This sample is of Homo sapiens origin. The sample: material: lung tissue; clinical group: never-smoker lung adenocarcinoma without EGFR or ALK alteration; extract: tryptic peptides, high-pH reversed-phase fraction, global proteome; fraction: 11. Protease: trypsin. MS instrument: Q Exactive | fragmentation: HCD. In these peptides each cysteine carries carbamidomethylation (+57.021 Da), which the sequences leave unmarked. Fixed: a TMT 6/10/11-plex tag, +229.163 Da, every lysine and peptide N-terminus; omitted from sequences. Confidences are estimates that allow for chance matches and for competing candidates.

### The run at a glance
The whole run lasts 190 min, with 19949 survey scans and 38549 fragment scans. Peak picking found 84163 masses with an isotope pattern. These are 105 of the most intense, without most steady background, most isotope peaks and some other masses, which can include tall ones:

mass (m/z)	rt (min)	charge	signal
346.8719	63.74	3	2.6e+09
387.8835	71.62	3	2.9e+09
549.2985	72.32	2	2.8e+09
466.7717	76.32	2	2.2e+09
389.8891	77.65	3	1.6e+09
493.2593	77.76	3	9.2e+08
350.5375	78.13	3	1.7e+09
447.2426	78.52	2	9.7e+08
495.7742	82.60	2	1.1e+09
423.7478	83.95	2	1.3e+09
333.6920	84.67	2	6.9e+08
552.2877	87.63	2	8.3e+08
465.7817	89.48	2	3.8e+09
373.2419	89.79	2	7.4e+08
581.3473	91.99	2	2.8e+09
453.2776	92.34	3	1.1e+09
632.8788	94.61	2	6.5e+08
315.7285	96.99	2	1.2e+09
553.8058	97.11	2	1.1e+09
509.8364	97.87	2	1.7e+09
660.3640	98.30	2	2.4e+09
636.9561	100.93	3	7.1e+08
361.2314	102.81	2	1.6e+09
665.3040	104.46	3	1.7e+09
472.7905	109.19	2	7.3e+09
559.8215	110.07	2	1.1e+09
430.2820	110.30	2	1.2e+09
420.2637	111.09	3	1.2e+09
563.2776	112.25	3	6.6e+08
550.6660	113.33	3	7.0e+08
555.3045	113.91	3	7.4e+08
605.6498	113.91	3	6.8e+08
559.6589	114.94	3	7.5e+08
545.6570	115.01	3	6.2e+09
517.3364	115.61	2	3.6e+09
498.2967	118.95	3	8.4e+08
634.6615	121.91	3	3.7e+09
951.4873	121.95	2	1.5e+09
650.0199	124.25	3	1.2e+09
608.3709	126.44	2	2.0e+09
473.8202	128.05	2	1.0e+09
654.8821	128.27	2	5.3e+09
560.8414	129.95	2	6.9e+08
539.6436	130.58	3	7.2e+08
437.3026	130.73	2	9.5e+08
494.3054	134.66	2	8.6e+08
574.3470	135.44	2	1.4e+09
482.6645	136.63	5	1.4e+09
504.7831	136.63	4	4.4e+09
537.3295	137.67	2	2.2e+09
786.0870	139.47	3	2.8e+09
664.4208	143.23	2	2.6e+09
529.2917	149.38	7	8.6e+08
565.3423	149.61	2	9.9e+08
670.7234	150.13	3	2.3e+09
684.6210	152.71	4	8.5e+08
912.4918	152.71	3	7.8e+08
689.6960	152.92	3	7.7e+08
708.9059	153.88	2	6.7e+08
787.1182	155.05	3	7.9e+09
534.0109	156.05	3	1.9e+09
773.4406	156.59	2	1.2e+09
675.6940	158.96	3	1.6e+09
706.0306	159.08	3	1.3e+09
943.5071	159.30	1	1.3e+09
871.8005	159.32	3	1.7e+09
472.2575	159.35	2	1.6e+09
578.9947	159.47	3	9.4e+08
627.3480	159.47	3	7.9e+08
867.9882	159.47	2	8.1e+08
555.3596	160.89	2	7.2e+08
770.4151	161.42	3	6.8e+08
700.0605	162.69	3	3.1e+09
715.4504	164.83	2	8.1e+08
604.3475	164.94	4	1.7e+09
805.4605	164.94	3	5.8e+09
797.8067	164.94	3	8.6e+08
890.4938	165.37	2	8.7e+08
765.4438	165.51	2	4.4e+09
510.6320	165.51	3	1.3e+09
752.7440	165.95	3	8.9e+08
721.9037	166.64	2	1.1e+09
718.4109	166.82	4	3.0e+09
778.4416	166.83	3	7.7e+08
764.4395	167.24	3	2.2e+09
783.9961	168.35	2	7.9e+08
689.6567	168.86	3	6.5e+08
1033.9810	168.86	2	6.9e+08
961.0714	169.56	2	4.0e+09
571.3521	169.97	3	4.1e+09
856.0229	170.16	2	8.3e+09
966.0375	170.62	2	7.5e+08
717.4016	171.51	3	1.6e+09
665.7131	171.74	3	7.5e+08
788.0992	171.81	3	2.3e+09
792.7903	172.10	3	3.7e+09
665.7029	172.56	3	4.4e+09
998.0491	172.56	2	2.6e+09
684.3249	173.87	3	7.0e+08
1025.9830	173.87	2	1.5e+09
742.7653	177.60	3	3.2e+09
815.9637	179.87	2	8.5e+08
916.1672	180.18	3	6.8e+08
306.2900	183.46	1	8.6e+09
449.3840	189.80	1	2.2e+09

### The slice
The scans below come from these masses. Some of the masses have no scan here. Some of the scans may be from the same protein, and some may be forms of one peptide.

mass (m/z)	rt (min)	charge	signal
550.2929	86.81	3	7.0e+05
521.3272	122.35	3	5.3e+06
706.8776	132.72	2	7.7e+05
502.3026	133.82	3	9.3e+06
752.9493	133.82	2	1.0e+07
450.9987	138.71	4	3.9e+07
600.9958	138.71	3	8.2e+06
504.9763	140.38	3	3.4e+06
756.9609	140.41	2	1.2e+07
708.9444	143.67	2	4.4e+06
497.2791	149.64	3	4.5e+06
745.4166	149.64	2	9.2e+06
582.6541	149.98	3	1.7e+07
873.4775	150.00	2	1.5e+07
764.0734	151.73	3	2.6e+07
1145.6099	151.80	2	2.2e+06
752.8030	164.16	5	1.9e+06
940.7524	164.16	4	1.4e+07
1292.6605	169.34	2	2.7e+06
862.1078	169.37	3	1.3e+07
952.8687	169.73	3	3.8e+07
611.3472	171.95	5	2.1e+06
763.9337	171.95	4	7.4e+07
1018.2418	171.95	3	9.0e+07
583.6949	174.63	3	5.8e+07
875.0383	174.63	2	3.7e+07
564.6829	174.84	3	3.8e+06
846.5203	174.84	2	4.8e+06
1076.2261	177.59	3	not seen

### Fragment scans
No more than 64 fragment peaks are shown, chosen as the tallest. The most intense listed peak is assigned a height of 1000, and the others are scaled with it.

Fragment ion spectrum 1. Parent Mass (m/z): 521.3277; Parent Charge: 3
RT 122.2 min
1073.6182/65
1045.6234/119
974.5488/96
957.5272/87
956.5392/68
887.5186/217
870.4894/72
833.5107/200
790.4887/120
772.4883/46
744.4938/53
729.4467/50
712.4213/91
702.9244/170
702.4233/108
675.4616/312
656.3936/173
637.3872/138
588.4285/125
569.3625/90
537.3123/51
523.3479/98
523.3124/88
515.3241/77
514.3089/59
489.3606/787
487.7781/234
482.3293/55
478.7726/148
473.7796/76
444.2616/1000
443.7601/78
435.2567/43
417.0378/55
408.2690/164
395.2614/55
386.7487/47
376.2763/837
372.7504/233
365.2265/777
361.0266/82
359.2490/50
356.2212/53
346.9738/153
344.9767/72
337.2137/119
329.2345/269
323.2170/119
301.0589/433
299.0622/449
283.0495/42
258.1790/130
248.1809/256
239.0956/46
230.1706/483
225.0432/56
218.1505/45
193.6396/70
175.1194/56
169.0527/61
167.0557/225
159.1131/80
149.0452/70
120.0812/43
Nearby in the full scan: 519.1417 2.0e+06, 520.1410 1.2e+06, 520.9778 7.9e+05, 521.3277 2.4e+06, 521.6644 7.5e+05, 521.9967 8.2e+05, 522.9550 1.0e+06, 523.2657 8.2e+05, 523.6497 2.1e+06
Peptide call: RLSSVDSVLK
How sure: 99%
Other contenders: none found
From: Nck-associated protein 1 (NCKAP1, Q9Y2A7)
Fragment matches:
- 376.2763: y_1
- 489.3606: y_2
- 588.4285: y_3
- 675.4616: y_4
- 790.4887: y_5
- 193.6396: b_1^2
- 337.2137: b_4^2
- 772.4883: b_5
- 386.7487: b_5^2
- 887.5186: b_6
- 444.2616: b_6^2
- 974.5488: b_7
- 487.7781: b_7^2
- 1073.6182: b_8
- 537.3123: b_8^2
- 359.2490: y_1-17
- 523.3124: y_8-18^2
- 482.3293: b_2-17
- 569.3625: b_3-17
- 656.3936: b_4-17
- 870.4894: b_6-17
- 435.2567: b_6-18^2
- 956.5392: b_7-18
- 957.5272: b_7-17
- 478.7726: b_7-18^2
- 744.4938: a_5
- 1045.6234: a_8
- 515.3241: precursor-18^3
- 230.1706: whole tag

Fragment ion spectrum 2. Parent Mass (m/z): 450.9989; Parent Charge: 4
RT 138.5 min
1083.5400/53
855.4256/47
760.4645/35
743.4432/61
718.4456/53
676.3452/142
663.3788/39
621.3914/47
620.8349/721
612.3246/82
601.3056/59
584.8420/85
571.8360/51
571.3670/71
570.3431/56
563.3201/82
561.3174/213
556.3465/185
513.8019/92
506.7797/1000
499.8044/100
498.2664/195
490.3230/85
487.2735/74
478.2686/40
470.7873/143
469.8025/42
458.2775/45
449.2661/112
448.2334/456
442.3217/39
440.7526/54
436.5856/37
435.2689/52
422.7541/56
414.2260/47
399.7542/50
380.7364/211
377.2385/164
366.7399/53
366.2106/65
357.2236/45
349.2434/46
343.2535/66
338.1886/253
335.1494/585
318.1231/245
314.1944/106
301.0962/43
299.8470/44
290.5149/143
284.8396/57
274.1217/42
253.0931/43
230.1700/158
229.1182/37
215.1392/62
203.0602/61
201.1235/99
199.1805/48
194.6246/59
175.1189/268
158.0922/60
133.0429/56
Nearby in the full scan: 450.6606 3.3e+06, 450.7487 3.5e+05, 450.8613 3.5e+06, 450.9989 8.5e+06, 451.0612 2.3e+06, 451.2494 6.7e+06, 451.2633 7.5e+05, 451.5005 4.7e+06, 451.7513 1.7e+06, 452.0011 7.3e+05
Peptide call: FLNRHDLDLICR
How sure: 99%
Other contenders: none found
From: Serine/threonine-protein phosphatase PP1-beta catalytic subunit (PPP1CB, P62140)
Fragment matches:
- 175.1189: y_1
- 335.1494: y_2
- 448.2334: y_3
- 561.3174: y_4
- 676.3452: y_5
- 377.2385: b_1
- 490.3230: b_2
- 760.4645: b_4
- 380.7364: b_4^2
- 449.2661: b_5^2
- 299.8470: b_5^3
- 506.7797: b_6^2
- 338.1886: b_6^3
- 563.3201: b_7^2
- 620.8349: b_8^2
- 414.2260: b_8^3
- 158.0922: y_1-17
- 318.1231: y_2-17
- 743.4432: b_4-17
- 440.7526: b_5-17^2
- 498.2664: b_6-17^2
- 612.3246: b_8-17^2
- 349.2434: a_1
- 201.1235: DL-28 internal
- 229.1182: DL internal
- 253.0931: HD internal
- 274.1217: IC internal
- 133.0429: C(cam) immonium
- 230.1700: whole tag

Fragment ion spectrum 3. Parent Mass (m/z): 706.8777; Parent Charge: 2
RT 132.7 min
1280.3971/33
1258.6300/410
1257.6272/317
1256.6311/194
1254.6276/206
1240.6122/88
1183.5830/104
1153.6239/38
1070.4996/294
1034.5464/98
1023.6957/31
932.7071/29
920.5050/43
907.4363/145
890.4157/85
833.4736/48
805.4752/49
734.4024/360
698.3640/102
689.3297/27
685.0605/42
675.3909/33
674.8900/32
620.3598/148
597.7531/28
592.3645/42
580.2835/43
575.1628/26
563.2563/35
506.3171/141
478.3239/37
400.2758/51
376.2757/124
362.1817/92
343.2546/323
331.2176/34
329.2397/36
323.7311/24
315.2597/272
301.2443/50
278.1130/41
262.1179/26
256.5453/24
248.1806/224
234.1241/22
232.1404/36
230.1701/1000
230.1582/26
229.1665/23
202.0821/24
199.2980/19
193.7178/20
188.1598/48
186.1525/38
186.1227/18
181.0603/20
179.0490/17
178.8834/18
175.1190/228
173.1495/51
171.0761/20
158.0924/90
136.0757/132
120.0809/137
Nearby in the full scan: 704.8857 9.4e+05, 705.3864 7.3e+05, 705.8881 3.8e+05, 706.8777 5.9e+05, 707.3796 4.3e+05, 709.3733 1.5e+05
Peptide call: LYNNVSNFGR
How sure: 99%
Other contenders: none found
From: Clathrin heavy chain 1 (CLTC, Q00610)
Fragment matches:
- 175.1190: y_1
- 232.1404: y_2
- 580.2835: y_5
- 907.4363: y_8
- 1070.4996: y_9
- 343.2546: b_1
- 506.3171: b_2
- 620.3598: b_3
- 734.4024: b_4
- 833.4736: b_5
- 920.5050: b_6
- 1034.5464: b_7
- 158.0924: y_1-17
- 362.1817: y_3-17
- 563.2563: y_5-17
- 890.4157: y_8-17
- 315.2597: a_1
- 478.3239: a_2
- 592.3645: a_3
- 805.4752: a_5
- 698.3640: precursor-17^2
- 202.0821: SN internal
- 234.1241: NF-28 internal
- 262.1179: NF internal
- 278.1130: YN internal
- 120.0809: F immonium
- 136.0757: Y immonium
- 230.1701: whole tag

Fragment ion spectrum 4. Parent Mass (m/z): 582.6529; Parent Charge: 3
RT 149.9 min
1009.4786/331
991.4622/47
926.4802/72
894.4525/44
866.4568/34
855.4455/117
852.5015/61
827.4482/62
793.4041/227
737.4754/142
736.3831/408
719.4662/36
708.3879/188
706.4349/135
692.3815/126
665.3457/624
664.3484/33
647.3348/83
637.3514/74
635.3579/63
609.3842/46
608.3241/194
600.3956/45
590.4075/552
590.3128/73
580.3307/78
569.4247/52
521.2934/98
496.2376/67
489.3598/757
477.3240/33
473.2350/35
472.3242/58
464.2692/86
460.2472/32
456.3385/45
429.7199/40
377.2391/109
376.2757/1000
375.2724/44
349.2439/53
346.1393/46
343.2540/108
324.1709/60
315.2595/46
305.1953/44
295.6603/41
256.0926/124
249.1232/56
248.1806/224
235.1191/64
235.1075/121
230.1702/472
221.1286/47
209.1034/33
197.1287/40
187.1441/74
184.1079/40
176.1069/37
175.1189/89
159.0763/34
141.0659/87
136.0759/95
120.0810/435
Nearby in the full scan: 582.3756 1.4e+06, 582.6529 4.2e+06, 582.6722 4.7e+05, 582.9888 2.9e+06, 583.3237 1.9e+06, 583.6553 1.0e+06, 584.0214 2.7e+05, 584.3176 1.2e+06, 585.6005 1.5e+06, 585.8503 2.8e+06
Peptide call: FSGSGAGTDFTLK
How sure: 99%
Other contenders: none found
From: Probable non-functional immunoglobulin kappa variable 2D-24 (IGKV2D-24, A0A075B6R9) (or a close relative)
Fragment matches:
- 376.2757: y_1
- 489.3598: y_2
- 590.4075: y_3
- 737.4754: y_4
- 852.5015: y_5
- 377.2391: b_1
- 464.2692: b_2
- 521.2934: b_3
- 608.3241: b_4
- 665.3457: b_5
- 736.3831: b_6
- 793.4041: b_7
- 894.4525: b_8
- 1009.4786: b_9
- 719.4662: y_4-18
- 590.3128: b_4-18
- 647.3348: b_5-18
- 991.4622: b_9-18
- 349.2439: a_1
- 580.3307: a_4
- 637.3514: a_5
- 708.3879: a_6
- 866.4568: a_8
- 141.0659: GT-18 internal
- 159.0763: GT internal
- 221.1286: FT-28 internal
- 249.1232: FT internal
- 120.0810: F immonium
- 230.1702: whole tag

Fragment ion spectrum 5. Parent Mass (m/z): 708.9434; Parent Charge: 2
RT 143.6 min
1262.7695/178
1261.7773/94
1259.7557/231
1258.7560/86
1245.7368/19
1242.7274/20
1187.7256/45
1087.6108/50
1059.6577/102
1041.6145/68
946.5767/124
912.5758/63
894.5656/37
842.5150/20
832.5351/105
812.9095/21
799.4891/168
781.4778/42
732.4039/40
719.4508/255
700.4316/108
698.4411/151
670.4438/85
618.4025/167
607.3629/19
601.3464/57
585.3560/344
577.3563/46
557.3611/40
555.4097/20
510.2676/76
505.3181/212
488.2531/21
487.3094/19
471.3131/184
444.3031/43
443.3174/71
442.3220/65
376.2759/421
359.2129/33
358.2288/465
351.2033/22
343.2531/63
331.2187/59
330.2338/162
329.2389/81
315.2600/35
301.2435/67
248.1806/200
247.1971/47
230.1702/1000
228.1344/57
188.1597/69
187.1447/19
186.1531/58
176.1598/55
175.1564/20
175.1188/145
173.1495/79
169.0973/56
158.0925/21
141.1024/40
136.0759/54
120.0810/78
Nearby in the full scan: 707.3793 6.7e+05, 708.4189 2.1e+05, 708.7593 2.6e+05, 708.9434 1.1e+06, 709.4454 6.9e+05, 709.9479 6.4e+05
Peptide call: QLNITIEK
How sure: 99%
Other contenders: none found
From: Golgin subfamily A member 2 (GOLGA2, Q08379)
Fragment matches:
- 376.2759: y_1
- 505.3181: y_2
- 618.4025: y_3
- 719.4508: y_4
- 832.5351: y_5
- 946.5767: y_6
- 1059.6577: y_7
- 358.2288: b_1
- 471.3131: b_2
- 585.3560: b_3
- 698.4411: b_4
- 799.4891: b_5
- 912.5758: b_6
- 1041.6145: b_7
- 487.3094: y_2-18
- 781.4778: b_5-18
- 894.5656: b_6-18
- 330.2338: a_1
- 443.3174: a_2
- 557.3611: a_3
- 670.4438: a_4
- 700.4316: precursor-17^2
- 228.1344: LN internal
- 230.1702: whole tag

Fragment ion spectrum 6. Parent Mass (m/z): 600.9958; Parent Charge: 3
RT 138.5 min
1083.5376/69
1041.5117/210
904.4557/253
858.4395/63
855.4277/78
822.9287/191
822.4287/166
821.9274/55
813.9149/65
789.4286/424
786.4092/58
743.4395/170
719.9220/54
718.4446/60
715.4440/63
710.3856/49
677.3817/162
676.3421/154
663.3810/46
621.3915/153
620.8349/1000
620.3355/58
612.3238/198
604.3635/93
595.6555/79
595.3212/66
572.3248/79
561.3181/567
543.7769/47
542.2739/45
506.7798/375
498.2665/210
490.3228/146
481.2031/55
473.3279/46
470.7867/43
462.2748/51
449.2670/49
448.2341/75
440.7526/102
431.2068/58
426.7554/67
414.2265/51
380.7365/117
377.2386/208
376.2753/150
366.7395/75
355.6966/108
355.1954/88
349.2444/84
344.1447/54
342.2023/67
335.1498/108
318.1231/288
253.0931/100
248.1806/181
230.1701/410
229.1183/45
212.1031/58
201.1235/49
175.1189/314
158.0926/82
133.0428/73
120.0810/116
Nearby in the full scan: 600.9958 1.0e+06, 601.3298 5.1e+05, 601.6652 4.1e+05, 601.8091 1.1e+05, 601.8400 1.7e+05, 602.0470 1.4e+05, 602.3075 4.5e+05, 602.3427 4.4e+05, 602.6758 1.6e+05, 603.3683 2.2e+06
The same neutral mass as scan 2, at another charge and at about the same time. Shared peaks include that scan's b_5^2, b_6^2, b_8^2, y_1, y_2, y_3, y_4 and y_5.
Peptide call: FLNRHDLDLICR
How sure: 99%
Other contenders: none found
From: Serine/threonine-protein phosphatase PP1-beta catalytic subunit (PPP1CB, P62140)
Fragment matches:
- 175.1189: y_1
- 335.1498: y_2
- 448.2341: y_3
- 561.3181: y_4
- 676.3421: y_5
- 789.4286: y_6
- 904.4557: y_7
- 1041.5117: y_8
- 377.2386: b_1
- 490.3228: b_2
- 604.3635: b_3
- 380.7365: b_4^2
- 449.2670: b_5^2
- 506.7798: b_6^2
- 620.8349: b_8^2
- 677.3817: b_9^2
- 158.0926: y_1-17
- 318.1231: y_2-17
- 431.2068: y_3-17
- 743.4395: b_4-17
- 440.7526: b_5-17^2
- 498.2665: b_6-17^2
- 612.3238: b_8-17^2
- 349.2444: a_1
- 595.3212: precursor-17^3
- 201.1235: DL-28 internal
- 229.1183: DL internal
- 253.0931: HD internal
- 342.2023: LDL internal
- 344.1447: DLD internal
- 481.2031: HDLD internal
- 120.0810: F immonium
- 133.0428: C(cam) immonium
- 230.1701: whole tag
- 595.6555: precursor-17^3 13C

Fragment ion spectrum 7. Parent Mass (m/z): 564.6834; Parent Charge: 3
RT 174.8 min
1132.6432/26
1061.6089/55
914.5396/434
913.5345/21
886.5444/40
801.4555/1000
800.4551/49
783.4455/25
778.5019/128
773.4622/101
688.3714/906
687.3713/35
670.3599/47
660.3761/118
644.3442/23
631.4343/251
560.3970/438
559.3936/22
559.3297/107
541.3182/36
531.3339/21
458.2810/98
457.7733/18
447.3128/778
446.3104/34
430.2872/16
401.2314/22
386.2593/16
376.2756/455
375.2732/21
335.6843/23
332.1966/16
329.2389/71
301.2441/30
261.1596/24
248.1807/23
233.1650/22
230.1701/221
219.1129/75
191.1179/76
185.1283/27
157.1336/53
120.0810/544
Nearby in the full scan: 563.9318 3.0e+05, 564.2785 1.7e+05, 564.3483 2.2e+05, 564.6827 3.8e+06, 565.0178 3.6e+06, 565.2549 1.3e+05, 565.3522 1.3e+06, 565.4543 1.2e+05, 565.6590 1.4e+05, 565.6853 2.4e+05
Peptide call: VETELIFALAK
How sure: 99%
Other contenders: none found
From: Clathrin heavy chain 1 (CLTC, Q00610)
Fragment matches:
- 376.2756: y_1
- 447.3128: y_2
- 560.3970: y_3
- 631.4343: y_4
- 778.5019: y_5
- 329.2389: b_1
- 458.2810: b_2
- 559.3297: b_3
- 688.3714: b_4
- 801.4555: b_5
- 914.5396: b_6
- 1061.6089: b_7
- 1132.6432: b_8
- 541.3182: b_3-18
- 670.3599: b_4-18
- 783.4455: b_5-18
- 301.2441: a_1
- 430.2872: a_2
- 531.3339: a_3
- 660.3761: a_4
- 773.4622: a_5
- 886.5444: a_6
- 157.1336: AL-28 internal
- 185.1283: AL internal
- 191.1179: FA-28 internal
- 219.1129: FA internal
- 233.1650: IF-28 internal
- 261.1596: IF internal
- 332.1966: IFA internal
- 120.0810: F immonium
- 230.1701: whole tag

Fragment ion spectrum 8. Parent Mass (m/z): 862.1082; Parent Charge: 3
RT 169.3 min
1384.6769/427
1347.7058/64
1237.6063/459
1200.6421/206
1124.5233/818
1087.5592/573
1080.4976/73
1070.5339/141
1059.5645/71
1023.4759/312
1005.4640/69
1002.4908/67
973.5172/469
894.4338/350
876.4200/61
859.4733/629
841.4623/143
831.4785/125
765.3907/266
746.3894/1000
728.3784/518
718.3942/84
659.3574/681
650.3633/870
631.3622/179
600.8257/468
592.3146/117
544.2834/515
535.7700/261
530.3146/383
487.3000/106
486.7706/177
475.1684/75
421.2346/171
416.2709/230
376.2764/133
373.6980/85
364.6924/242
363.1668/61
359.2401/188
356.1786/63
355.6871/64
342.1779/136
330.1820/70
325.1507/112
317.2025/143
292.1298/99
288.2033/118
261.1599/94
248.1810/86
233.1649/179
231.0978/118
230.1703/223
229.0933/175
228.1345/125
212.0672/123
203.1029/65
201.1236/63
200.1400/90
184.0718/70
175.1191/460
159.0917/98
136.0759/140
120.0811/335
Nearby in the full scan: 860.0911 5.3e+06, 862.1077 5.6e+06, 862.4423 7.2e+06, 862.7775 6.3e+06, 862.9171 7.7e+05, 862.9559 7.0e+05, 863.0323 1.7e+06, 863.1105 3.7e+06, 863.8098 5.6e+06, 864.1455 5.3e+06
Peptide call: SVNESLNNLFITEEDYQALR
How sure: 99%
Other contenders: none found
From: Clathrin heavy chain 1 (CLTC, Q00610)
Fragment matches:
- 175.1191: y_1
- 288.2033: y_2
- 359.2401: y_3
- 487.3000: y_4
- 650.3633: y_5
- 765.3907: y_6
- 894.4338: y_7
- 1023.4759: y_8
- 1124.5233: y_9
- 1237.6063: y_10
- 1384.6769: y_11
- 317.2025: b_1
- 416.2709: b_2
- 530.3146: b_3
- 659.3574: b_4
- 746.3894: b_5
- 859.4733: b_6
- 973.5172: b_7
- 1087.5592: b_8
- 1200.6421: b_9
- 1347.7058: b_10
- 876.4200: y_7-18
- 1005.4640: y_8-18
- 728.3784: b_5-18
- 841.4623: b_6-18
- 1070.5339: b_8-17
- 631.3622: a_4
- 718.3942: a_5
- 831.4785: a_6
- 1059.5645: a_8
- 200.1400: LN-28 internal
- 201.1236: SL internal
- 203.1029: TE-28 internal
- 228.1345: LN internal
- 229.0933: NN internal
- 231.0978: TE internal
- 233.1649: LF-28 internal
- 261.1599: LF internal
- 292.1298: YQ internal
- 342.1779: LNN internal
- 363.1668: YQA internal
- 475.1684: TEED internal
- 120.0811: F immonium
- 136.0759: Y immonium
- 230.1703: whole tag

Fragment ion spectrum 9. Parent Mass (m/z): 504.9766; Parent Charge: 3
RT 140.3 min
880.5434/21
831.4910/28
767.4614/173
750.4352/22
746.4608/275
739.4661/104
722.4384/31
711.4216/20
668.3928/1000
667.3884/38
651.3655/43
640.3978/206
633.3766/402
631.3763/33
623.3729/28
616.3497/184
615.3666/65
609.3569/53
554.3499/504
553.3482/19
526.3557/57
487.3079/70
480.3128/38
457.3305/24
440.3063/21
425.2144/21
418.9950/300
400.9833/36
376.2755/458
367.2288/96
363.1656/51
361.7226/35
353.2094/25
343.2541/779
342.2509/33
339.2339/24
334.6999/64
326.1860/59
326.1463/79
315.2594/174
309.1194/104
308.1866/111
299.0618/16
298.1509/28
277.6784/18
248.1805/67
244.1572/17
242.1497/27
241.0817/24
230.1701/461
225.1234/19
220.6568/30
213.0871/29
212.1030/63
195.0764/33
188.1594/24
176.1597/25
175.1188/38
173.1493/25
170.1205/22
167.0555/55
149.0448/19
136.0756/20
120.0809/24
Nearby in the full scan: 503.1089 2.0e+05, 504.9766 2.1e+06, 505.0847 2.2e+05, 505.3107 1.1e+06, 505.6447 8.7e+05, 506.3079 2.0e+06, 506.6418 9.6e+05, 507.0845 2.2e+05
Peptide call: LPNNVLQEK
How sure: 99%
Other contenders: none found
From: Afamin (AFM, P43652)
Fragment matches:
- 376.2755: y_1
- 633.3766: y_3
- 746.4608: y_4
- 343.2541: b_1
- 440.3063: b_2
- 554.3499: b_3
- 668.3928: b_4
- 767.4614: b_5
- 880.5434: b_6
- 487.3079: y_2-18
- 244.1572: y_2-18^2
- 615.3666: y_3-18
- 616.3497: y_3-17
- 308.1866: y_3-18^2
- 651.3655: b_4-17
- 750.4352: b_5-17
- 315.2594: a_1
- 526.3557: a_3
- 640.3978: a_4
- 739.4661: a_5
- 212.1030: PN internal
- 242.1497: LQ internal
- 326.1463: PNN internal
- 425.2144: PNNV internal
- 230.1701: whole tag

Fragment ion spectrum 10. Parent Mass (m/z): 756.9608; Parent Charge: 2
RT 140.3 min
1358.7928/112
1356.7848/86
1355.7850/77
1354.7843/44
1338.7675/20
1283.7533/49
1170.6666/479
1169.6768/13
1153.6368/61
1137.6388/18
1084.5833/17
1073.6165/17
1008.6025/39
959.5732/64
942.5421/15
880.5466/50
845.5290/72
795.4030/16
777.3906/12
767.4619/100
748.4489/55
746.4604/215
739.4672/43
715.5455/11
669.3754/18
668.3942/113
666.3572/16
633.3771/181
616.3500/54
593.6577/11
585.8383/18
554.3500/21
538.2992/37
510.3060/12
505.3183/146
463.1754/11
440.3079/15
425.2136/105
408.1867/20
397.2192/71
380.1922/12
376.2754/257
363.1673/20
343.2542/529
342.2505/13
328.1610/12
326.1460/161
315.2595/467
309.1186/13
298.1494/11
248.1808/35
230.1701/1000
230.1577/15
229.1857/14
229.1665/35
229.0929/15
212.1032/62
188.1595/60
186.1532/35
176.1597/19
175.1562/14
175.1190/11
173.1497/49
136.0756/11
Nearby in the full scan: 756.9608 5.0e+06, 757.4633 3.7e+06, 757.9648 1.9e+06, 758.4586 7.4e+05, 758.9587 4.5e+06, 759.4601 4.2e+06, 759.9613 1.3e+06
The same neutral mass as scan 9, in a different charge state and at about the same time. The peaks in common include scan 9's b_2, b_3, b_4, b_5, b_6, y_1, y_3 and y_4.
Peptide call: LPNNVLQEK
How sure: 99%
Other contenders: none found
From: Afamin (AFM, P43652)
Fragment matches:
- 376.2754: y_1
- 505.3183: y_2
- 633.3771: y_3
- 746.4604: y_4
- 845.5290: y_5
- 959.5732: y_6
- 1073.6165: y_7
- 1170.6666: y_8
- 585.8383: y_8^2
- 343.2542: b_1
- 440.3079: b_2
- 554.3500: b_3
- 668.3942: b_4
- 767.4619: b_5
- 880.5466: b_6
- 1008.6025: b_7
- 1137.6388: b_8
- 616.3500: y_3-17
- 942.5421: y_6-17
- 1153.6368: y_8-17
- 315.2595: a_1
- 739.4672: a_5
- 748.4489: precursor-17^2
- 212.1032: PN internal
- 229.0929: NN internal
- 326.1460: PNN internal
- 328.1610: NNV internal
- 425.2136: PNNV internal
- 538.2992: PNNVL internal
- 666.3572: PNNVLQ internal
- 230.1701: whole tag

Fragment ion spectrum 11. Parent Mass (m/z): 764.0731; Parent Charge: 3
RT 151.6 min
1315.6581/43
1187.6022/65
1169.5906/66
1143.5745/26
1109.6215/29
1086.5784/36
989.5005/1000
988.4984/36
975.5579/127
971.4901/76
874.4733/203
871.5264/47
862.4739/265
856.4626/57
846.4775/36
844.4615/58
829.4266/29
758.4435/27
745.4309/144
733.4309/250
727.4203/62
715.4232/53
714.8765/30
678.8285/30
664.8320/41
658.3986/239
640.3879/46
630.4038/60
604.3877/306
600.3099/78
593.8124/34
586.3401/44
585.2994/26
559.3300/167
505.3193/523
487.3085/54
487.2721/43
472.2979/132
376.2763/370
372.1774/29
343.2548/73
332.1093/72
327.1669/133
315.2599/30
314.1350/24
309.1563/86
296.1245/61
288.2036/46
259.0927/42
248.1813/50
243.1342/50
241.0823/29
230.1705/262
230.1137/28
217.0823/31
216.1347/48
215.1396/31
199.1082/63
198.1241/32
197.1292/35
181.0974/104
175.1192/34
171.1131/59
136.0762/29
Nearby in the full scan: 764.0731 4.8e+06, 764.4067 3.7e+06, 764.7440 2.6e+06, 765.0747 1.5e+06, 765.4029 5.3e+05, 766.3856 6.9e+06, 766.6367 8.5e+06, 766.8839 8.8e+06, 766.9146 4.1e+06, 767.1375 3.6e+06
Peptide call: LESVSEDPTQLEEVEK
How sure: 99%
Other contenders: none found
From: N-terminal kinase-like protein (SCYL1, Q96KG9)
Fragment matches:
- 376.2763: y_1
- 505.3193: y_2
- 604.3877: y_3
- 733.4309: y_4
- 862.4739: y_5
- 975.5579: y_6
- 343.2548: b_1
- 472.2979: b_2
- 559.3300: b_3
- 658.3986: b_4
- 745.4309: b_5
- 874.4733: b_6
- 989.5005: b_7
- 1187.6022: b_9
- 1315.6581: b_10
- 487.3085: y_2-18
- 715.4232: y_4-18
- 844.4615: y_5-18
- 640.3879: b_4-18
- 727.4203: b_5-18
- 856.4626: b_6-18
- 971.4901: b_7-18
- 1169.5906: b_9-18
- 315.2599: a_1
- 630.4038: a_4
- 846.4775: a_6
- 171.1131: PT-28 internal
- 181.0974: PT-18 internal
- 199.1082: PT internal
- 215.1396: LE-28 internal
- 217.0823: ES internal
- 230.1137: TQ internal
- 241.0823: EE-18 internal
- 243.1342: LE internal
- 259.0927: EE internal
- 296.1245: DPT-18 internal
- 309.1563: PTQ-18 internal
- 314.1350: DPT internal
- 327.1669: PTQ internal
- 332.1093: SED internal
- 372.1774: LEE internal
- 230.1705: whole tag

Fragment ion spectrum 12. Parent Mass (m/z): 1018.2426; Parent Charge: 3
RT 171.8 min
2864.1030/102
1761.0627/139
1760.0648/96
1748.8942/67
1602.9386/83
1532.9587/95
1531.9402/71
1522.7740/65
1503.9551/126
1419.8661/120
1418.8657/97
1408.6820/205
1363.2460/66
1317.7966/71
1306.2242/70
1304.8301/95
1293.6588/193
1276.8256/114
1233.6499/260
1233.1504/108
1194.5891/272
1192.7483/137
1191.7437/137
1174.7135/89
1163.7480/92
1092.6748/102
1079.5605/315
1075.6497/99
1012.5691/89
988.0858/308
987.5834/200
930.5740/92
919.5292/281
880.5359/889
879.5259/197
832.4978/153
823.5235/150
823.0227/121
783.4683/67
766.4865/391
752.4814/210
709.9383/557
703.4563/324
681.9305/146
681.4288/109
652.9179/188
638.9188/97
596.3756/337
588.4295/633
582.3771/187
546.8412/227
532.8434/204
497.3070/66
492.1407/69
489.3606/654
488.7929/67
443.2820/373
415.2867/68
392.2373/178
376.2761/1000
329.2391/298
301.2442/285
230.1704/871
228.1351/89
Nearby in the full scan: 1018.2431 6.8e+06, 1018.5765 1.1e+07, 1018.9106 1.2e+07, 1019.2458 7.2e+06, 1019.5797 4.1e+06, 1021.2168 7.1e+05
Peptide call: VNPSRLPVVIGGLLDVDCSEDVIK
How sure: 99%
Other contenders: none found
From: Clathrin heavy chain 1 (CLTC, Q00610)
Fragment matches:
- 376.2761: y_1
- 489.3606: y_2
- 588.4295: y_3
- 703.4563: y_4
- 832.4978: y_5
- 919.5292: y_6
- 1079.5605: y_7
- 1194.5891: y_8
- 1293.6588: y_9
- 1408.6820: y_10
- 1748.8942: y_14
- 329.2391: b_1
- 443.2820: b_2
- 783.4683: b_5
- 392.2373: b_5^2
- 497.3070: b_7^2
- 1092.6748: b_8
- 546.8412: b_8^2
- 1191.7437: b_9
- 596.3756: b_9^2
- 1304.8301: b_10
- 652.9179: b_10^2
- 681.4288: b_11^2
- 1418.8657: b_12
- 709.9383: b_12^2
- 1531.9402: b_13
- 766.4865: b_13^2
- 823.0227: b_14^2
- 1760.0648: b_15
- 880.5359: b_15^2
- 987.5834: b_17^2
- 1233.1504: b_21^2
- 879.5259: b_6-17
- 488.7929: b_7-17^2
- 1075.6497: b_8-17
- 1174.7135: b_9-17
- 301.2442: a_1
- 415.2867: a_2
- 1163.7480: a_9
- 1276.8256: a_10
- 1503.9551: a_13
- 1012.5691: precursor-17^3
- 228.1351: IGG internal
- 492.1407: DCSE internal
- 230.1704: whole tag
- 681.9305: b_11^2 13C
- 823.5235: b_14^2 13C
- 988.0858: b_17^2 13C
- 1192.7483: b_9 13C
- 1233.6499: b_21^2 13C
- 1419.8661: b_12 13C
- 1761.0627: b_15 13C

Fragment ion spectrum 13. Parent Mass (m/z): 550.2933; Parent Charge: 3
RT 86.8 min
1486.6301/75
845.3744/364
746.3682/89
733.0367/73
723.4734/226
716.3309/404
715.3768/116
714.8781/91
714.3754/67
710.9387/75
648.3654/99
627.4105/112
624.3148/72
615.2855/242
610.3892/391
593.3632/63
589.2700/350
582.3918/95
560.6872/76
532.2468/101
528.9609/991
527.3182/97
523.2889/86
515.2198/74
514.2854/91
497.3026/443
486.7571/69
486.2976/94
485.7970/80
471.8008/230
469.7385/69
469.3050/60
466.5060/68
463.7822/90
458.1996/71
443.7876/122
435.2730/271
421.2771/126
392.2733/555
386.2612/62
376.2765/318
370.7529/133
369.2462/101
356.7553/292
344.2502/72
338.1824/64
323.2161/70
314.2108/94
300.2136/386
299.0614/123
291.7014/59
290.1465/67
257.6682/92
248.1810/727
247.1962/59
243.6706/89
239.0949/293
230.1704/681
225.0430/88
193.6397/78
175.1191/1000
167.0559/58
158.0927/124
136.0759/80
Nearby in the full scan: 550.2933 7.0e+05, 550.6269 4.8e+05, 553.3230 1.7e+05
Peptide call: RQILETM[+15.9949]QNDR
How sure: 99%
Other contenders: none found
From: Golgin subfamily A member 2 (GOLGA2, Q08379)
Fragment matches:
- 175.1191: y_1
- 290.1465: y_2
- 532.2468: y_4
- 193.6397: b_1^2
- 257.6682: b_2^2
- 627.4105: b_3
- 314.2108: b_3^2
- 370.7529: b_4^2
- 435.2730: b_5^2
- 485.7970: b_6^2
- 158.0927: y_1-17
- 515.2198: y_4-17
- 615.2855: y_5-64
- 716.3309: y_6-64
- 845.3744: y_7-64
- 497.3026: b_2-17
- 610.3892: b_3-17
- 723.4734: b_4-17
- 528.9609: precursor-64^3
- 230.1704: whole tag
- 486.2976: b_6^2 13C

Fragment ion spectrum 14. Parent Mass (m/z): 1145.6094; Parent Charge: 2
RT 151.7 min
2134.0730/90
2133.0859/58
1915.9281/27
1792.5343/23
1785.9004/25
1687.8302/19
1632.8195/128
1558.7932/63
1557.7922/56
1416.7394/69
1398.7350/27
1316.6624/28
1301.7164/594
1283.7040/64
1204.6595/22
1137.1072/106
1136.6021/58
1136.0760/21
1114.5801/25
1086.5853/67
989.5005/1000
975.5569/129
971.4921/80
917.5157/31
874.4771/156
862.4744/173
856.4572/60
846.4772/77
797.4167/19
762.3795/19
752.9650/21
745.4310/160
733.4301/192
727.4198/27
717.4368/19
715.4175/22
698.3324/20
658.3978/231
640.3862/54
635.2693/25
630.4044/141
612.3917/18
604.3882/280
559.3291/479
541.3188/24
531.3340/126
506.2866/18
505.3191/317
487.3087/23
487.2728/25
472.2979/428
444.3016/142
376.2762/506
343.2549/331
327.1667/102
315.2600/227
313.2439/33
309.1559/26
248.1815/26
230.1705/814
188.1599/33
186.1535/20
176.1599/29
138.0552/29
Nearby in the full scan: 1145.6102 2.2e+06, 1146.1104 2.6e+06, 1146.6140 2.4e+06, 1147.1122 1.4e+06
Same neutral mass as scan 11, at another charge and at about the same time. Recurring here: that scan's b_6, b_7, y_1, y_2, y_3, y_4, y_5 and y_6.
Peptide call: LESVSEDPTQLEEVEK
How sure: 99%
Other contenders: none found
From: N-terminal kinase-like protein (SCYL1, Q96KG9)
Fragment matches:
- 376.2762: y_1
- 505.3191: y_2
- 604.3882: y_3
- 733.4301: y_4
- 862.4744: y_5
- 975.5569: y_6
- 1204.6595: y_8
- 1301.7164: y_9
- 1416.7394: y_10
- 1632.8195: y_12
- 343.2549: b_1
- 472.2979: b_2
- 559.3291: b_3
- 658.3978: b_4
- 745.4310: b_5
- 874.4771: b_6
- 989.5005: b_7
- 1557.7922: b_12
- 1785.9004: b_14
- 487.3087: y_2-18
- 715.4175: y_4-18
- 1086.5853: y_7-17
- 1283.7040: y_9-18
- 1398.7350: y_10-18
- 541.3188: b_3-18
- 640.3862: b_4-18
- 727.4198: b_5-18
- 856.4572: b_6-18
- 971.4921: b_7-18
- 315.2600: a_1
- 444.3016: a_2
- 531.3340: a_3
- 630.4044: a_4
- 717.4368: a_5
- 846.4772: a_6
- 1136.6021: precursor-18^2
- 309.1559: PTQ-18 internal
- 327.1667: PTQ internal
- 698.3324: PTQLEE internal
- 230.1705: whole tag
- 1137.1072: precursor-18^2 13C
- 1558.7932: b_12 13C

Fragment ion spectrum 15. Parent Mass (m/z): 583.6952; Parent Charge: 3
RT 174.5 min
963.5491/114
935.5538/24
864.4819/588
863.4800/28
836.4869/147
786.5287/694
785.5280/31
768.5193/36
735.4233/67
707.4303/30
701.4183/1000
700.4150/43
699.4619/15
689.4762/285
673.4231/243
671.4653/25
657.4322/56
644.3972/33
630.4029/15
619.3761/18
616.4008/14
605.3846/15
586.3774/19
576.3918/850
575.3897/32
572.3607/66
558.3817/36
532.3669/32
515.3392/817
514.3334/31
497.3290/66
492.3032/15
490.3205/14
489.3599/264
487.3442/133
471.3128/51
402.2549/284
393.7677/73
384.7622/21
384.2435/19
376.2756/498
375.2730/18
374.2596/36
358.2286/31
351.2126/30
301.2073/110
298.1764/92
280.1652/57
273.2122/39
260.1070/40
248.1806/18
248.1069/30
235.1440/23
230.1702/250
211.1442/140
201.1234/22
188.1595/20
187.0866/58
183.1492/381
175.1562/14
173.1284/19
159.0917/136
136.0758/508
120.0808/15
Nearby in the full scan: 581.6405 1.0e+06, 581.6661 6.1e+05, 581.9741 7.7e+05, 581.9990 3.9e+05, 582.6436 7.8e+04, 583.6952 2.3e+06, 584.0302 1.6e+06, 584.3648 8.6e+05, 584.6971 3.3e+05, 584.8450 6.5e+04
Peptide call: ATLWYVPLSLK
How sure: 99%
Other contenders: none found
From: Cytosolic acyl coenzyme A thioester hydrolase (ACOT7, O00154)
Fragment matches:
- 376.2756: y_1
- 489.3599: y_2
- 576.3918: y_3
- 689.4762: y_4
- 786.5287: y_5
- 393.7677: y_5^2
- 301.2073: b_1
- 402.2549: b_2
- 515.3392: b_3
- 701.4183: b_4
- 864.4819: b_5
- 963.5491: b_6
- 558.3817: y_3-18
- 671.4653: y_4-18
- 768.5193: y_5-18
- 384.7622: y_5-18^2
- 384.2435: b_2-18
- 497.3290: b_3-18
- 273.2122: a_1
- 374.2596: a_2
- 487.3442: a_3
- 673.4231: a_4
- 836.4869: a_5
- 935.5538: a_6
- 173.1284: LS-28 internal
- 183.1492: PL-28 internal
- 201.1234: LS internal
- 211.1442: PL internal
- 280.1652: PLS-18 internal
- 298.1764: PLS internal
- 136.0758: Y immonium
- 159.0917: W immonium
- 230.1702: whole tag

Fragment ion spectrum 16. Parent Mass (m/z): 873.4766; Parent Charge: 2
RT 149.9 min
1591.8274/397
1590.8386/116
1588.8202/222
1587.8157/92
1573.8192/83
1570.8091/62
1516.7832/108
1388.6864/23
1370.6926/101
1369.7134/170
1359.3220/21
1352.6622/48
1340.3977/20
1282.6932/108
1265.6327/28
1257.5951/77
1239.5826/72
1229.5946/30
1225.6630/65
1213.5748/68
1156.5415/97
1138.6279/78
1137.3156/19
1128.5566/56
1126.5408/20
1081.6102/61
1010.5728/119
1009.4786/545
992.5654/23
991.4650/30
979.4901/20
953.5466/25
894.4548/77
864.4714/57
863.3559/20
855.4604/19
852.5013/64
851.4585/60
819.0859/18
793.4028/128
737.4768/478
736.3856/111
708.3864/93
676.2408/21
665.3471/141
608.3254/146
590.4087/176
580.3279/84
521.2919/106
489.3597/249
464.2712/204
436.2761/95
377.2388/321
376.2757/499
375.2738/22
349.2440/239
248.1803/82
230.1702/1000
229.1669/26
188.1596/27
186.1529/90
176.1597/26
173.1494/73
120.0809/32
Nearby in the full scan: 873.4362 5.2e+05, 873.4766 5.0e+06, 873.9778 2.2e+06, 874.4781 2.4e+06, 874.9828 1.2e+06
The same neutral mass as scan 4, at another charge and at about the same time. The peaks in common include that scan's b_7, b_8, b_9, y_1, y_2, y_3, y_4 and y_5.
Peptide call: FSGSGAGTDFTLK
How sure: 99%
Other contenders: none found
From: Probable non-functional immunoglobulin kappa variable 2D-24 (IGKV2D-24, A0A075B6R9) (or a close relative)
Fragment matches:
- 376.2757: y_1
- 489.3597: y_2
- 590.4087: y_3
- 737.4768: y_4
- 852.5013: y_5
- 953.5466: y_6
- 1010.5728: y_7
- 1081.6102: y_8
- 1138.6279: y_9
- 1225.6630: y_10
- 1282.6932: y_11
- 1369.7134: y_12
- 377.2388: b_1
- 464.2712: b_2
- 521.2919: b_3
- 608.3254: b_4
- 665.3471: b_5
- 736.3856: b_6
- 793.4028: b_7
- 894.4548: b_8
- 1009.4786: b_9
- 1156.5415: b_10
- 1257.5951: b_11
- 1370.6926: b_12
- 992.5654: y_7-18
- 991.4650: b_9-18
- 1239.5826: b_11-18
- 1352.6622: b_12-18
- 349.2440: a_1
- 436.2761: a_2
- 580.3279: a_4
- 708.3864: a_6
- 1128.5566: a_10
- 1229.5946: a_11
- 864.4714: precursor-18^2
- 120.0809: F immonium
- 230.1702: whole tag

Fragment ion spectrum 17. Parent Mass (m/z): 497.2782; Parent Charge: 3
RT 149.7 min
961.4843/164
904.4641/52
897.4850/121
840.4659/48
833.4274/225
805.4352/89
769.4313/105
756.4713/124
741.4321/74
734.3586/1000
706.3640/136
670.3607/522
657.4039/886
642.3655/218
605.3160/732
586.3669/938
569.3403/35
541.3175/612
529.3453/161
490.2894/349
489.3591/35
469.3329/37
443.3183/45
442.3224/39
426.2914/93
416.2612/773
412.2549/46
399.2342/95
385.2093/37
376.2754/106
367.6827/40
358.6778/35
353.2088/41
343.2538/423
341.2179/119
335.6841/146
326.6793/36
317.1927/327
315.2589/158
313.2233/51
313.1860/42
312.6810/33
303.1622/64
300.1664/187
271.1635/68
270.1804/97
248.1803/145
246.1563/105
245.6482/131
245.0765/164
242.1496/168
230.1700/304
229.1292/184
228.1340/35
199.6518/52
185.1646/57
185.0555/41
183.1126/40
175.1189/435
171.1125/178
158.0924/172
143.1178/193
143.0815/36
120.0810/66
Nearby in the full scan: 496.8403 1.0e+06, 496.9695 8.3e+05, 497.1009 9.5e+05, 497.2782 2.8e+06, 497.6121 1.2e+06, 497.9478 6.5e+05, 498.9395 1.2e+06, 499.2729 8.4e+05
Peptide call: LM[+15.9949]DEVAGIVAAR
How sure: 99%
Other contenders: none found
From: Cytosolic acyl coenzyme A thioester hydrolase (ACOT7, O00154)
Fragment matches:
- 175.1189: y_1
- 246.1563: y_2
- 317.1927: y_3
- 416.2612: y_4
- 529.3453: y_5
- 586.3669: y_6
- 657.4039: y_7
- 756.4713: y_8
- 343.2538: b_1
- 490.2894: b_2
- 605.3160: b_3
- 734.3586: b_4
- 833.4274: b_5
- 904.4641: b_6
- 961.4843: b_7
- 158.0924: y_1-17
- 229.1292: y_2-17
- 300.1664: y_3-17
- 399.2342: y_4-17
- 569.3403: y_6-17
- 426.2914: b_2-64
- 541.3175: b_3-64
- 670.3607: b_4-64
- 769.4313: b_5-64
- 840.4659: b_6-64
- 897.4850: b_7-64
- 315.2589: a_1
- 706.3640: a_4
- 805.4352: a_5
- 143.0815: AA internal
- 143.1178: VA-28 internal
- 171.1125: VA internal
- 228.1340: VAG internal
- 242.1496: AGI internal
- 245.0765: DE internal
- 270.1804: GIV internal
- 341.2179: VAGI internal
- 230.1700: whole tag

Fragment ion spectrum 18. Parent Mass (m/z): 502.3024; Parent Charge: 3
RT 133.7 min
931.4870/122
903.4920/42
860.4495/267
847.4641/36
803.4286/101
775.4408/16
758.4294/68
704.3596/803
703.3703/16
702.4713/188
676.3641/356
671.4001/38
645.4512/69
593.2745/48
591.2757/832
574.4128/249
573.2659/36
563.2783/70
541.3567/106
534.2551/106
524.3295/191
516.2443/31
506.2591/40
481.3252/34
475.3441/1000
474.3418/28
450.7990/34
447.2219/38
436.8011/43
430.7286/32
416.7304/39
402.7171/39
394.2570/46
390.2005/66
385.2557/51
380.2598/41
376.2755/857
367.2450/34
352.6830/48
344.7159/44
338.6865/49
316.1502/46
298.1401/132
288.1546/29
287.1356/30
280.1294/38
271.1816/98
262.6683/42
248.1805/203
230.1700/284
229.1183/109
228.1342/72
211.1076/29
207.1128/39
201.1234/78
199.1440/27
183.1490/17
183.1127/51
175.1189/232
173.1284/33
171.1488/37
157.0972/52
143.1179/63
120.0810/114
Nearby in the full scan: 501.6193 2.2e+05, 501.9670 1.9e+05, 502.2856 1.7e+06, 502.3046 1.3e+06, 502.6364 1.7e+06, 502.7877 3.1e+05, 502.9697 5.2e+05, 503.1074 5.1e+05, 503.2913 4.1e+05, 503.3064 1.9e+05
Peptide call: CGSGIVGAVVK
How sure: 99%
Other contenders: none found
From: PDZ and LIM domain protein 3 (PDLIM3, Q53GG5)
Fragment matches:
- 376.2755: y_1
- 475.3441: y_2
- 574.4128: y_3
- 645.4512: y_4
- 702.4713: y_5
- 390.2005: b_1
- 447.2219: b_2
- 534.2551: b_3
- 591.2757: b_4
- 704.3596: b_5
- 803.4286: b_6
- 860.4495: b_7
- 931.4870: b_8
- 516.2443: b_3-18
- 573.2659: b_4-18
- 506.2591: a_3
- 563.2783: a_4
- 676.3641: a_5
- 903.4920: a_8
- 157.0972: VG internal
- 171.1488: VV-28 internal
- 199.1440: VV internal
- 228.1342: VGA internal
- 230.1700: whole tag

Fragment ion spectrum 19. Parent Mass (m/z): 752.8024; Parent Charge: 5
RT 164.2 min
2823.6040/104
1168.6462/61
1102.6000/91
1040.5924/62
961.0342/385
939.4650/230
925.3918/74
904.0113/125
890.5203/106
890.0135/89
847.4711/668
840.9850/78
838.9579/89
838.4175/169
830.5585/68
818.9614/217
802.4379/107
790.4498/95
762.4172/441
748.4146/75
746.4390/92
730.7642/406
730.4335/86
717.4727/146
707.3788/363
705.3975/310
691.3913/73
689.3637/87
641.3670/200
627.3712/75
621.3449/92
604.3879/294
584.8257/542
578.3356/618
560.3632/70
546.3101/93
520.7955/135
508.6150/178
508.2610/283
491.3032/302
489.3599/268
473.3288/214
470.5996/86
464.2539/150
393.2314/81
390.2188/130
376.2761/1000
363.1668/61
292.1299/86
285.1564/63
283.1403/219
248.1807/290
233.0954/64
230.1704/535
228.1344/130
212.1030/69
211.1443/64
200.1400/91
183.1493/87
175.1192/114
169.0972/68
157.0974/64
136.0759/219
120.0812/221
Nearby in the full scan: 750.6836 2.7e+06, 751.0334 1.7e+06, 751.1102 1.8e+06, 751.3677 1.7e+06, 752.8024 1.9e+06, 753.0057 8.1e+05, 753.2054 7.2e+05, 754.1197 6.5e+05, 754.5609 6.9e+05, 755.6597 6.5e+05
Peptide call: RFQEHLQLQNLGINPANIGFSTLTMESDK
How sure: 99%
Other contenders: none found
From: Clathrin heavy chain 1 (CLTC, Q00610)
Fragment matches:
- 376.2761: y_1
- 491.3032: y_2
- 578.3356: y_3
- 707.3788: y_4
- 838.4175: y_5
- 939.4650: y_6
- 464.2539: b_5^2
- 1040.5924: b_6
- 520.7955: b_6^2
- 1168.6462: b_7
- 584.8257: b_7^2
- 390.2188: b_7^3
- 641.3670: b_8^2
- 705.3975: b_9^2
- 470.5996: b_9^3
- 762.4172: b_10^2
- 508.6150: b_10^3
- 818.9614: b_11^2
- 546.3101: b_11^3
- 847.4711: b_12^2
- 904.0113: b_13^2
- 961.0342: b_14^2
- 689.3637: y_4-18
- 838.9579: b_12-17^2
- 169.0972: PA internal
- 200.1400: NL-28 internal
- 212.1030: NP internal
- 228.1344: NL internal
- 233.0954: TM internal
- 283.1403: NPA internal
- 285.1564: NLG internal
- 292.1299: GFS internal
- 120.0812: F immonium
- 230.1704: whole tag

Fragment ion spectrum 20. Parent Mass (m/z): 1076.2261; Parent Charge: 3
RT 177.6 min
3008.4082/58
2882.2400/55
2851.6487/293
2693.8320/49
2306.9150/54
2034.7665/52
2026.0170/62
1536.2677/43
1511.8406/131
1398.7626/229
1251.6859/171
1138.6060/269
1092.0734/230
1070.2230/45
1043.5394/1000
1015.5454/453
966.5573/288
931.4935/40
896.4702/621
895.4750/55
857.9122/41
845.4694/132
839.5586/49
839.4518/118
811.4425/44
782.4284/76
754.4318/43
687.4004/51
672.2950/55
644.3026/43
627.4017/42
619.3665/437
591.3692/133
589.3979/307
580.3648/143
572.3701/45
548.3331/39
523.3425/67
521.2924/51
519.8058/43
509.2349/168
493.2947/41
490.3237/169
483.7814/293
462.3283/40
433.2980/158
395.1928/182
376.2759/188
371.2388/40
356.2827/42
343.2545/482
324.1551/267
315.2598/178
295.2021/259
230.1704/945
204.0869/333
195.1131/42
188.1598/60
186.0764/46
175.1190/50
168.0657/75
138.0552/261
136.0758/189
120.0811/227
Peptide call: LFEYGGFPPEANYLFLGDYVDRGK selected as M+1
How sure: 99%
Other contenders: none found
From: Serine/threonine-protein phosphatase PP1-beta catalytic subunit (PPP1CB, P62140)
Fragment matches:
- 376.2759: y_1
- 433.2980: y_2
- 589.3979: y_3
- 295.2021: y_3^2
- 966.5573: y_6
- 483.7814: y_6^2
- 1138.6060: y_8
- 1251.6859: y_9
- 1398.7626: y_10
- 1511.8406: y_11
- 1092.0734: y_17^2
- 343.2545: b_1
- 490.3237: b_2
- 619.3665: b_3
- 782.4284: b_4
- 839.4518: b_5
- 896.4702: b_6
- 1043.5394: b_7
- 572.3701: y_3-17
- 687.4004: y_4-17
- 315.2598: a_1
- 462.3283: a_2
- 591.3692: a_3
- 754.4318: a_4
- 1015.5454: a_7
- 1070.2230: precursor-17^3
- 195.1131: PP internal
- 324.1551: PPE internal
- 395.1928: PPEA internal
- 509.2349: PPEAN internal
- 672.2950: PPEANY internal
- 120.0811: F immonium
- 136.0758: Y immonium
- 230.1704: whole tag

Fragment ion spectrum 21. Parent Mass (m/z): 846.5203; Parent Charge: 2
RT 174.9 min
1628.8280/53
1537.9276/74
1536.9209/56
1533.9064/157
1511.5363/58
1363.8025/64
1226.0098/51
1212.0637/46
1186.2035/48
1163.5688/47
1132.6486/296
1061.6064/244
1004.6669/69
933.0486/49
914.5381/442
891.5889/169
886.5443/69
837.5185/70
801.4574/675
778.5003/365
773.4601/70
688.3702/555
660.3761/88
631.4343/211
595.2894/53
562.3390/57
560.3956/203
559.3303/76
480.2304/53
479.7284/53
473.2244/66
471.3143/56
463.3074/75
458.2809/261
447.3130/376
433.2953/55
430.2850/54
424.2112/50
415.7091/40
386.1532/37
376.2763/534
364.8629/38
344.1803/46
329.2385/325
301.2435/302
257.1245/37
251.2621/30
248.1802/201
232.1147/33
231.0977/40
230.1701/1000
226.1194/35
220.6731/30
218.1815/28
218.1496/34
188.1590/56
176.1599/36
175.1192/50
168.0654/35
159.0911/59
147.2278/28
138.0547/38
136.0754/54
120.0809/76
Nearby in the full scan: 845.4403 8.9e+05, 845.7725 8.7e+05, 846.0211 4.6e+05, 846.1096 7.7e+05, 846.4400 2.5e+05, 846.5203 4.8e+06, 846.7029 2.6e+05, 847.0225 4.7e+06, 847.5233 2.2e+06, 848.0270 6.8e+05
The same neutral mass as scan 7, in a different charge state and at about the same time. Shared peaks include that scan's b_6, b_7, b_8, y_1, y_2, y_3, y_4 and y_5.
Peptide call: VETELIFALAK
How sure: 99%
Other contenders: none found
From: Clathrin heavy chain 1 (CLTC, Q00610)
Fragment matches:
- 376.2763: y_1
- 447.3130: y_2
- 560.3956: y_3
- 631.4343: y_4
- 778.5003: y_5
- 891.5889: y_6
- 1004.6669: y_7
- 1363.8025: y_10
- 329.2385: b_1
- 458.2809: b_2
- 559.3303: b_3
- 688.3702: b_4
- 801.4574: b_5
- 914.5381: b_6
- 1061.6064: b_7
- 1132.6486: b_8
- 301.2435: a_1
- 430.2850: a_2
- 660.3761: a_4
- 773.4601: a_5
- 886.5443: a_6
- 837.5185: precursor-18^2
- 231.0977: ET internal
- 344.1803: TEL internal
- 473.2244: ETEL internal
- 120.0809: F immonium
- 230.1701: whole tag

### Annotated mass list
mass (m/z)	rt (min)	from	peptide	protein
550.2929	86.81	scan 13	RQILETM[+15.9949]QNDR	GOLGA2
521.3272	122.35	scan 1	RLSSVDSVLK	NCKAP1
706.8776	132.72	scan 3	LYNNVSNFGR	CLTC
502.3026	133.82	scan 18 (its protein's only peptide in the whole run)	CGSGIVGAVVK	PDLIM3 (rests on one peptide)
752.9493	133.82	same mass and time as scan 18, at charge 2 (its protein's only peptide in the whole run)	CGSGIVGAVVK	PDLIM3 (rests on one peptide)
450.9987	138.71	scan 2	FLNRHDLDLICR	PPP1CB
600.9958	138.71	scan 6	FLNRHDLDLICR	PPP1CB
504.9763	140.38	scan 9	LPNNVLQEK	AFM
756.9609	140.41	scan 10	LPNNVLQEK	AFM
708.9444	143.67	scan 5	QLNITIEK	GOLGA2
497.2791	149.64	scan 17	LM[+15.9949]DEVAGIVAAR	ACOT7
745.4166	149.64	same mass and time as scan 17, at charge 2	LM[+15.9949]DEVAGIVAAR	ACOT7
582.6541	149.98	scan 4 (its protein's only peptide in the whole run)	FSGSGAGTDFTLK	IGKV2D-24 (or a close relative) (rests on one peptide)
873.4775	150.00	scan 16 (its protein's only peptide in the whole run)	FSGSGAGTDFTLK	IGKV2D-24 (or a close relative) (rests on one peptide)
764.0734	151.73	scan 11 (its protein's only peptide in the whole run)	LESVSEDPTQLEEVEK	SCYL1 (rests on one peptide)
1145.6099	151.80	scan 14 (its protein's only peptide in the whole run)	LESVSEDPTQLEEVEK	SCYL1 (rests on one peptide)
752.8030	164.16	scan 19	RFQEHLQLQNLGINPANIGFSTLTMESDK	CLTC
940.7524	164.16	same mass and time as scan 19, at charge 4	RFQEHLQLQNLGINPANIGFSTLTMESDK	CLTC
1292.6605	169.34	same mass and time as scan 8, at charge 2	SVNESLNNLFITEEDYQALR	CLTC
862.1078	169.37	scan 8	SVNESLNNLFITEEDYQALR	CLTC
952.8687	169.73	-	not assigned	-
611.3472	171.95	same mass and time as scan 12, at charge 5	VNPSRLPVVIGGLLDVDCSEDVIK	CLTC
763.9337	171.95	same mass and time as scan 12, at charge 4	VNPSRLPVVIGGLLDVDCSEDVIK	CLTC
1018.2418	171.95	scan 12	VNPSRLPVVIGGLLDVDCSEDVIK	CLTC
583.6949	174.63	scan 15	ATLWYVPLSLK	ACOT7
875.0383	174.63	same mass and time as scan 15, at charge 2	ATLWYVPLSLK	ACOT7
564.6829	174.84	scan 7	VETELIFALAK	CLTC
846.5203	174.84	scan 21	VETELIFALAK	CLTC
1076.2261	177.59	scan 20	LFEYGGFPPEANYLFLGDYVDRGK selected as M+1	PPP1CB

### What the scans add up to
- Scans 2, 6 and 20: 2 peptides of Serine/threonine-protein phosphatase PP1-beta catalytic subunit (PPP1CB, P62140). These scans cover residues 74-97 and 234-245 of its 327 residues.
- Scans 3, 7, 8, 12, 19 and 21: 5 peptides of Clathrin heavy chain 1 (CLTC, Q00610). These scans cover residues 8-36, 807-830, 1169-1179, 1217-1226 and 1462-1481 of its 1675 residues.
- Scans 5 and 13: 2 peptides of Golgin subfamily A member 2 (GOLGA2, Q08379). These scans cover residues 179-186 and 522-532 of its 1002 residues.
- Scans 15 and 17: 2 peptides of Cytosolic acyl coenzyme A thioester hydrolase (ACOT7, O00154). These scans cover residues 158-168 and 253-264 of its 380 residues.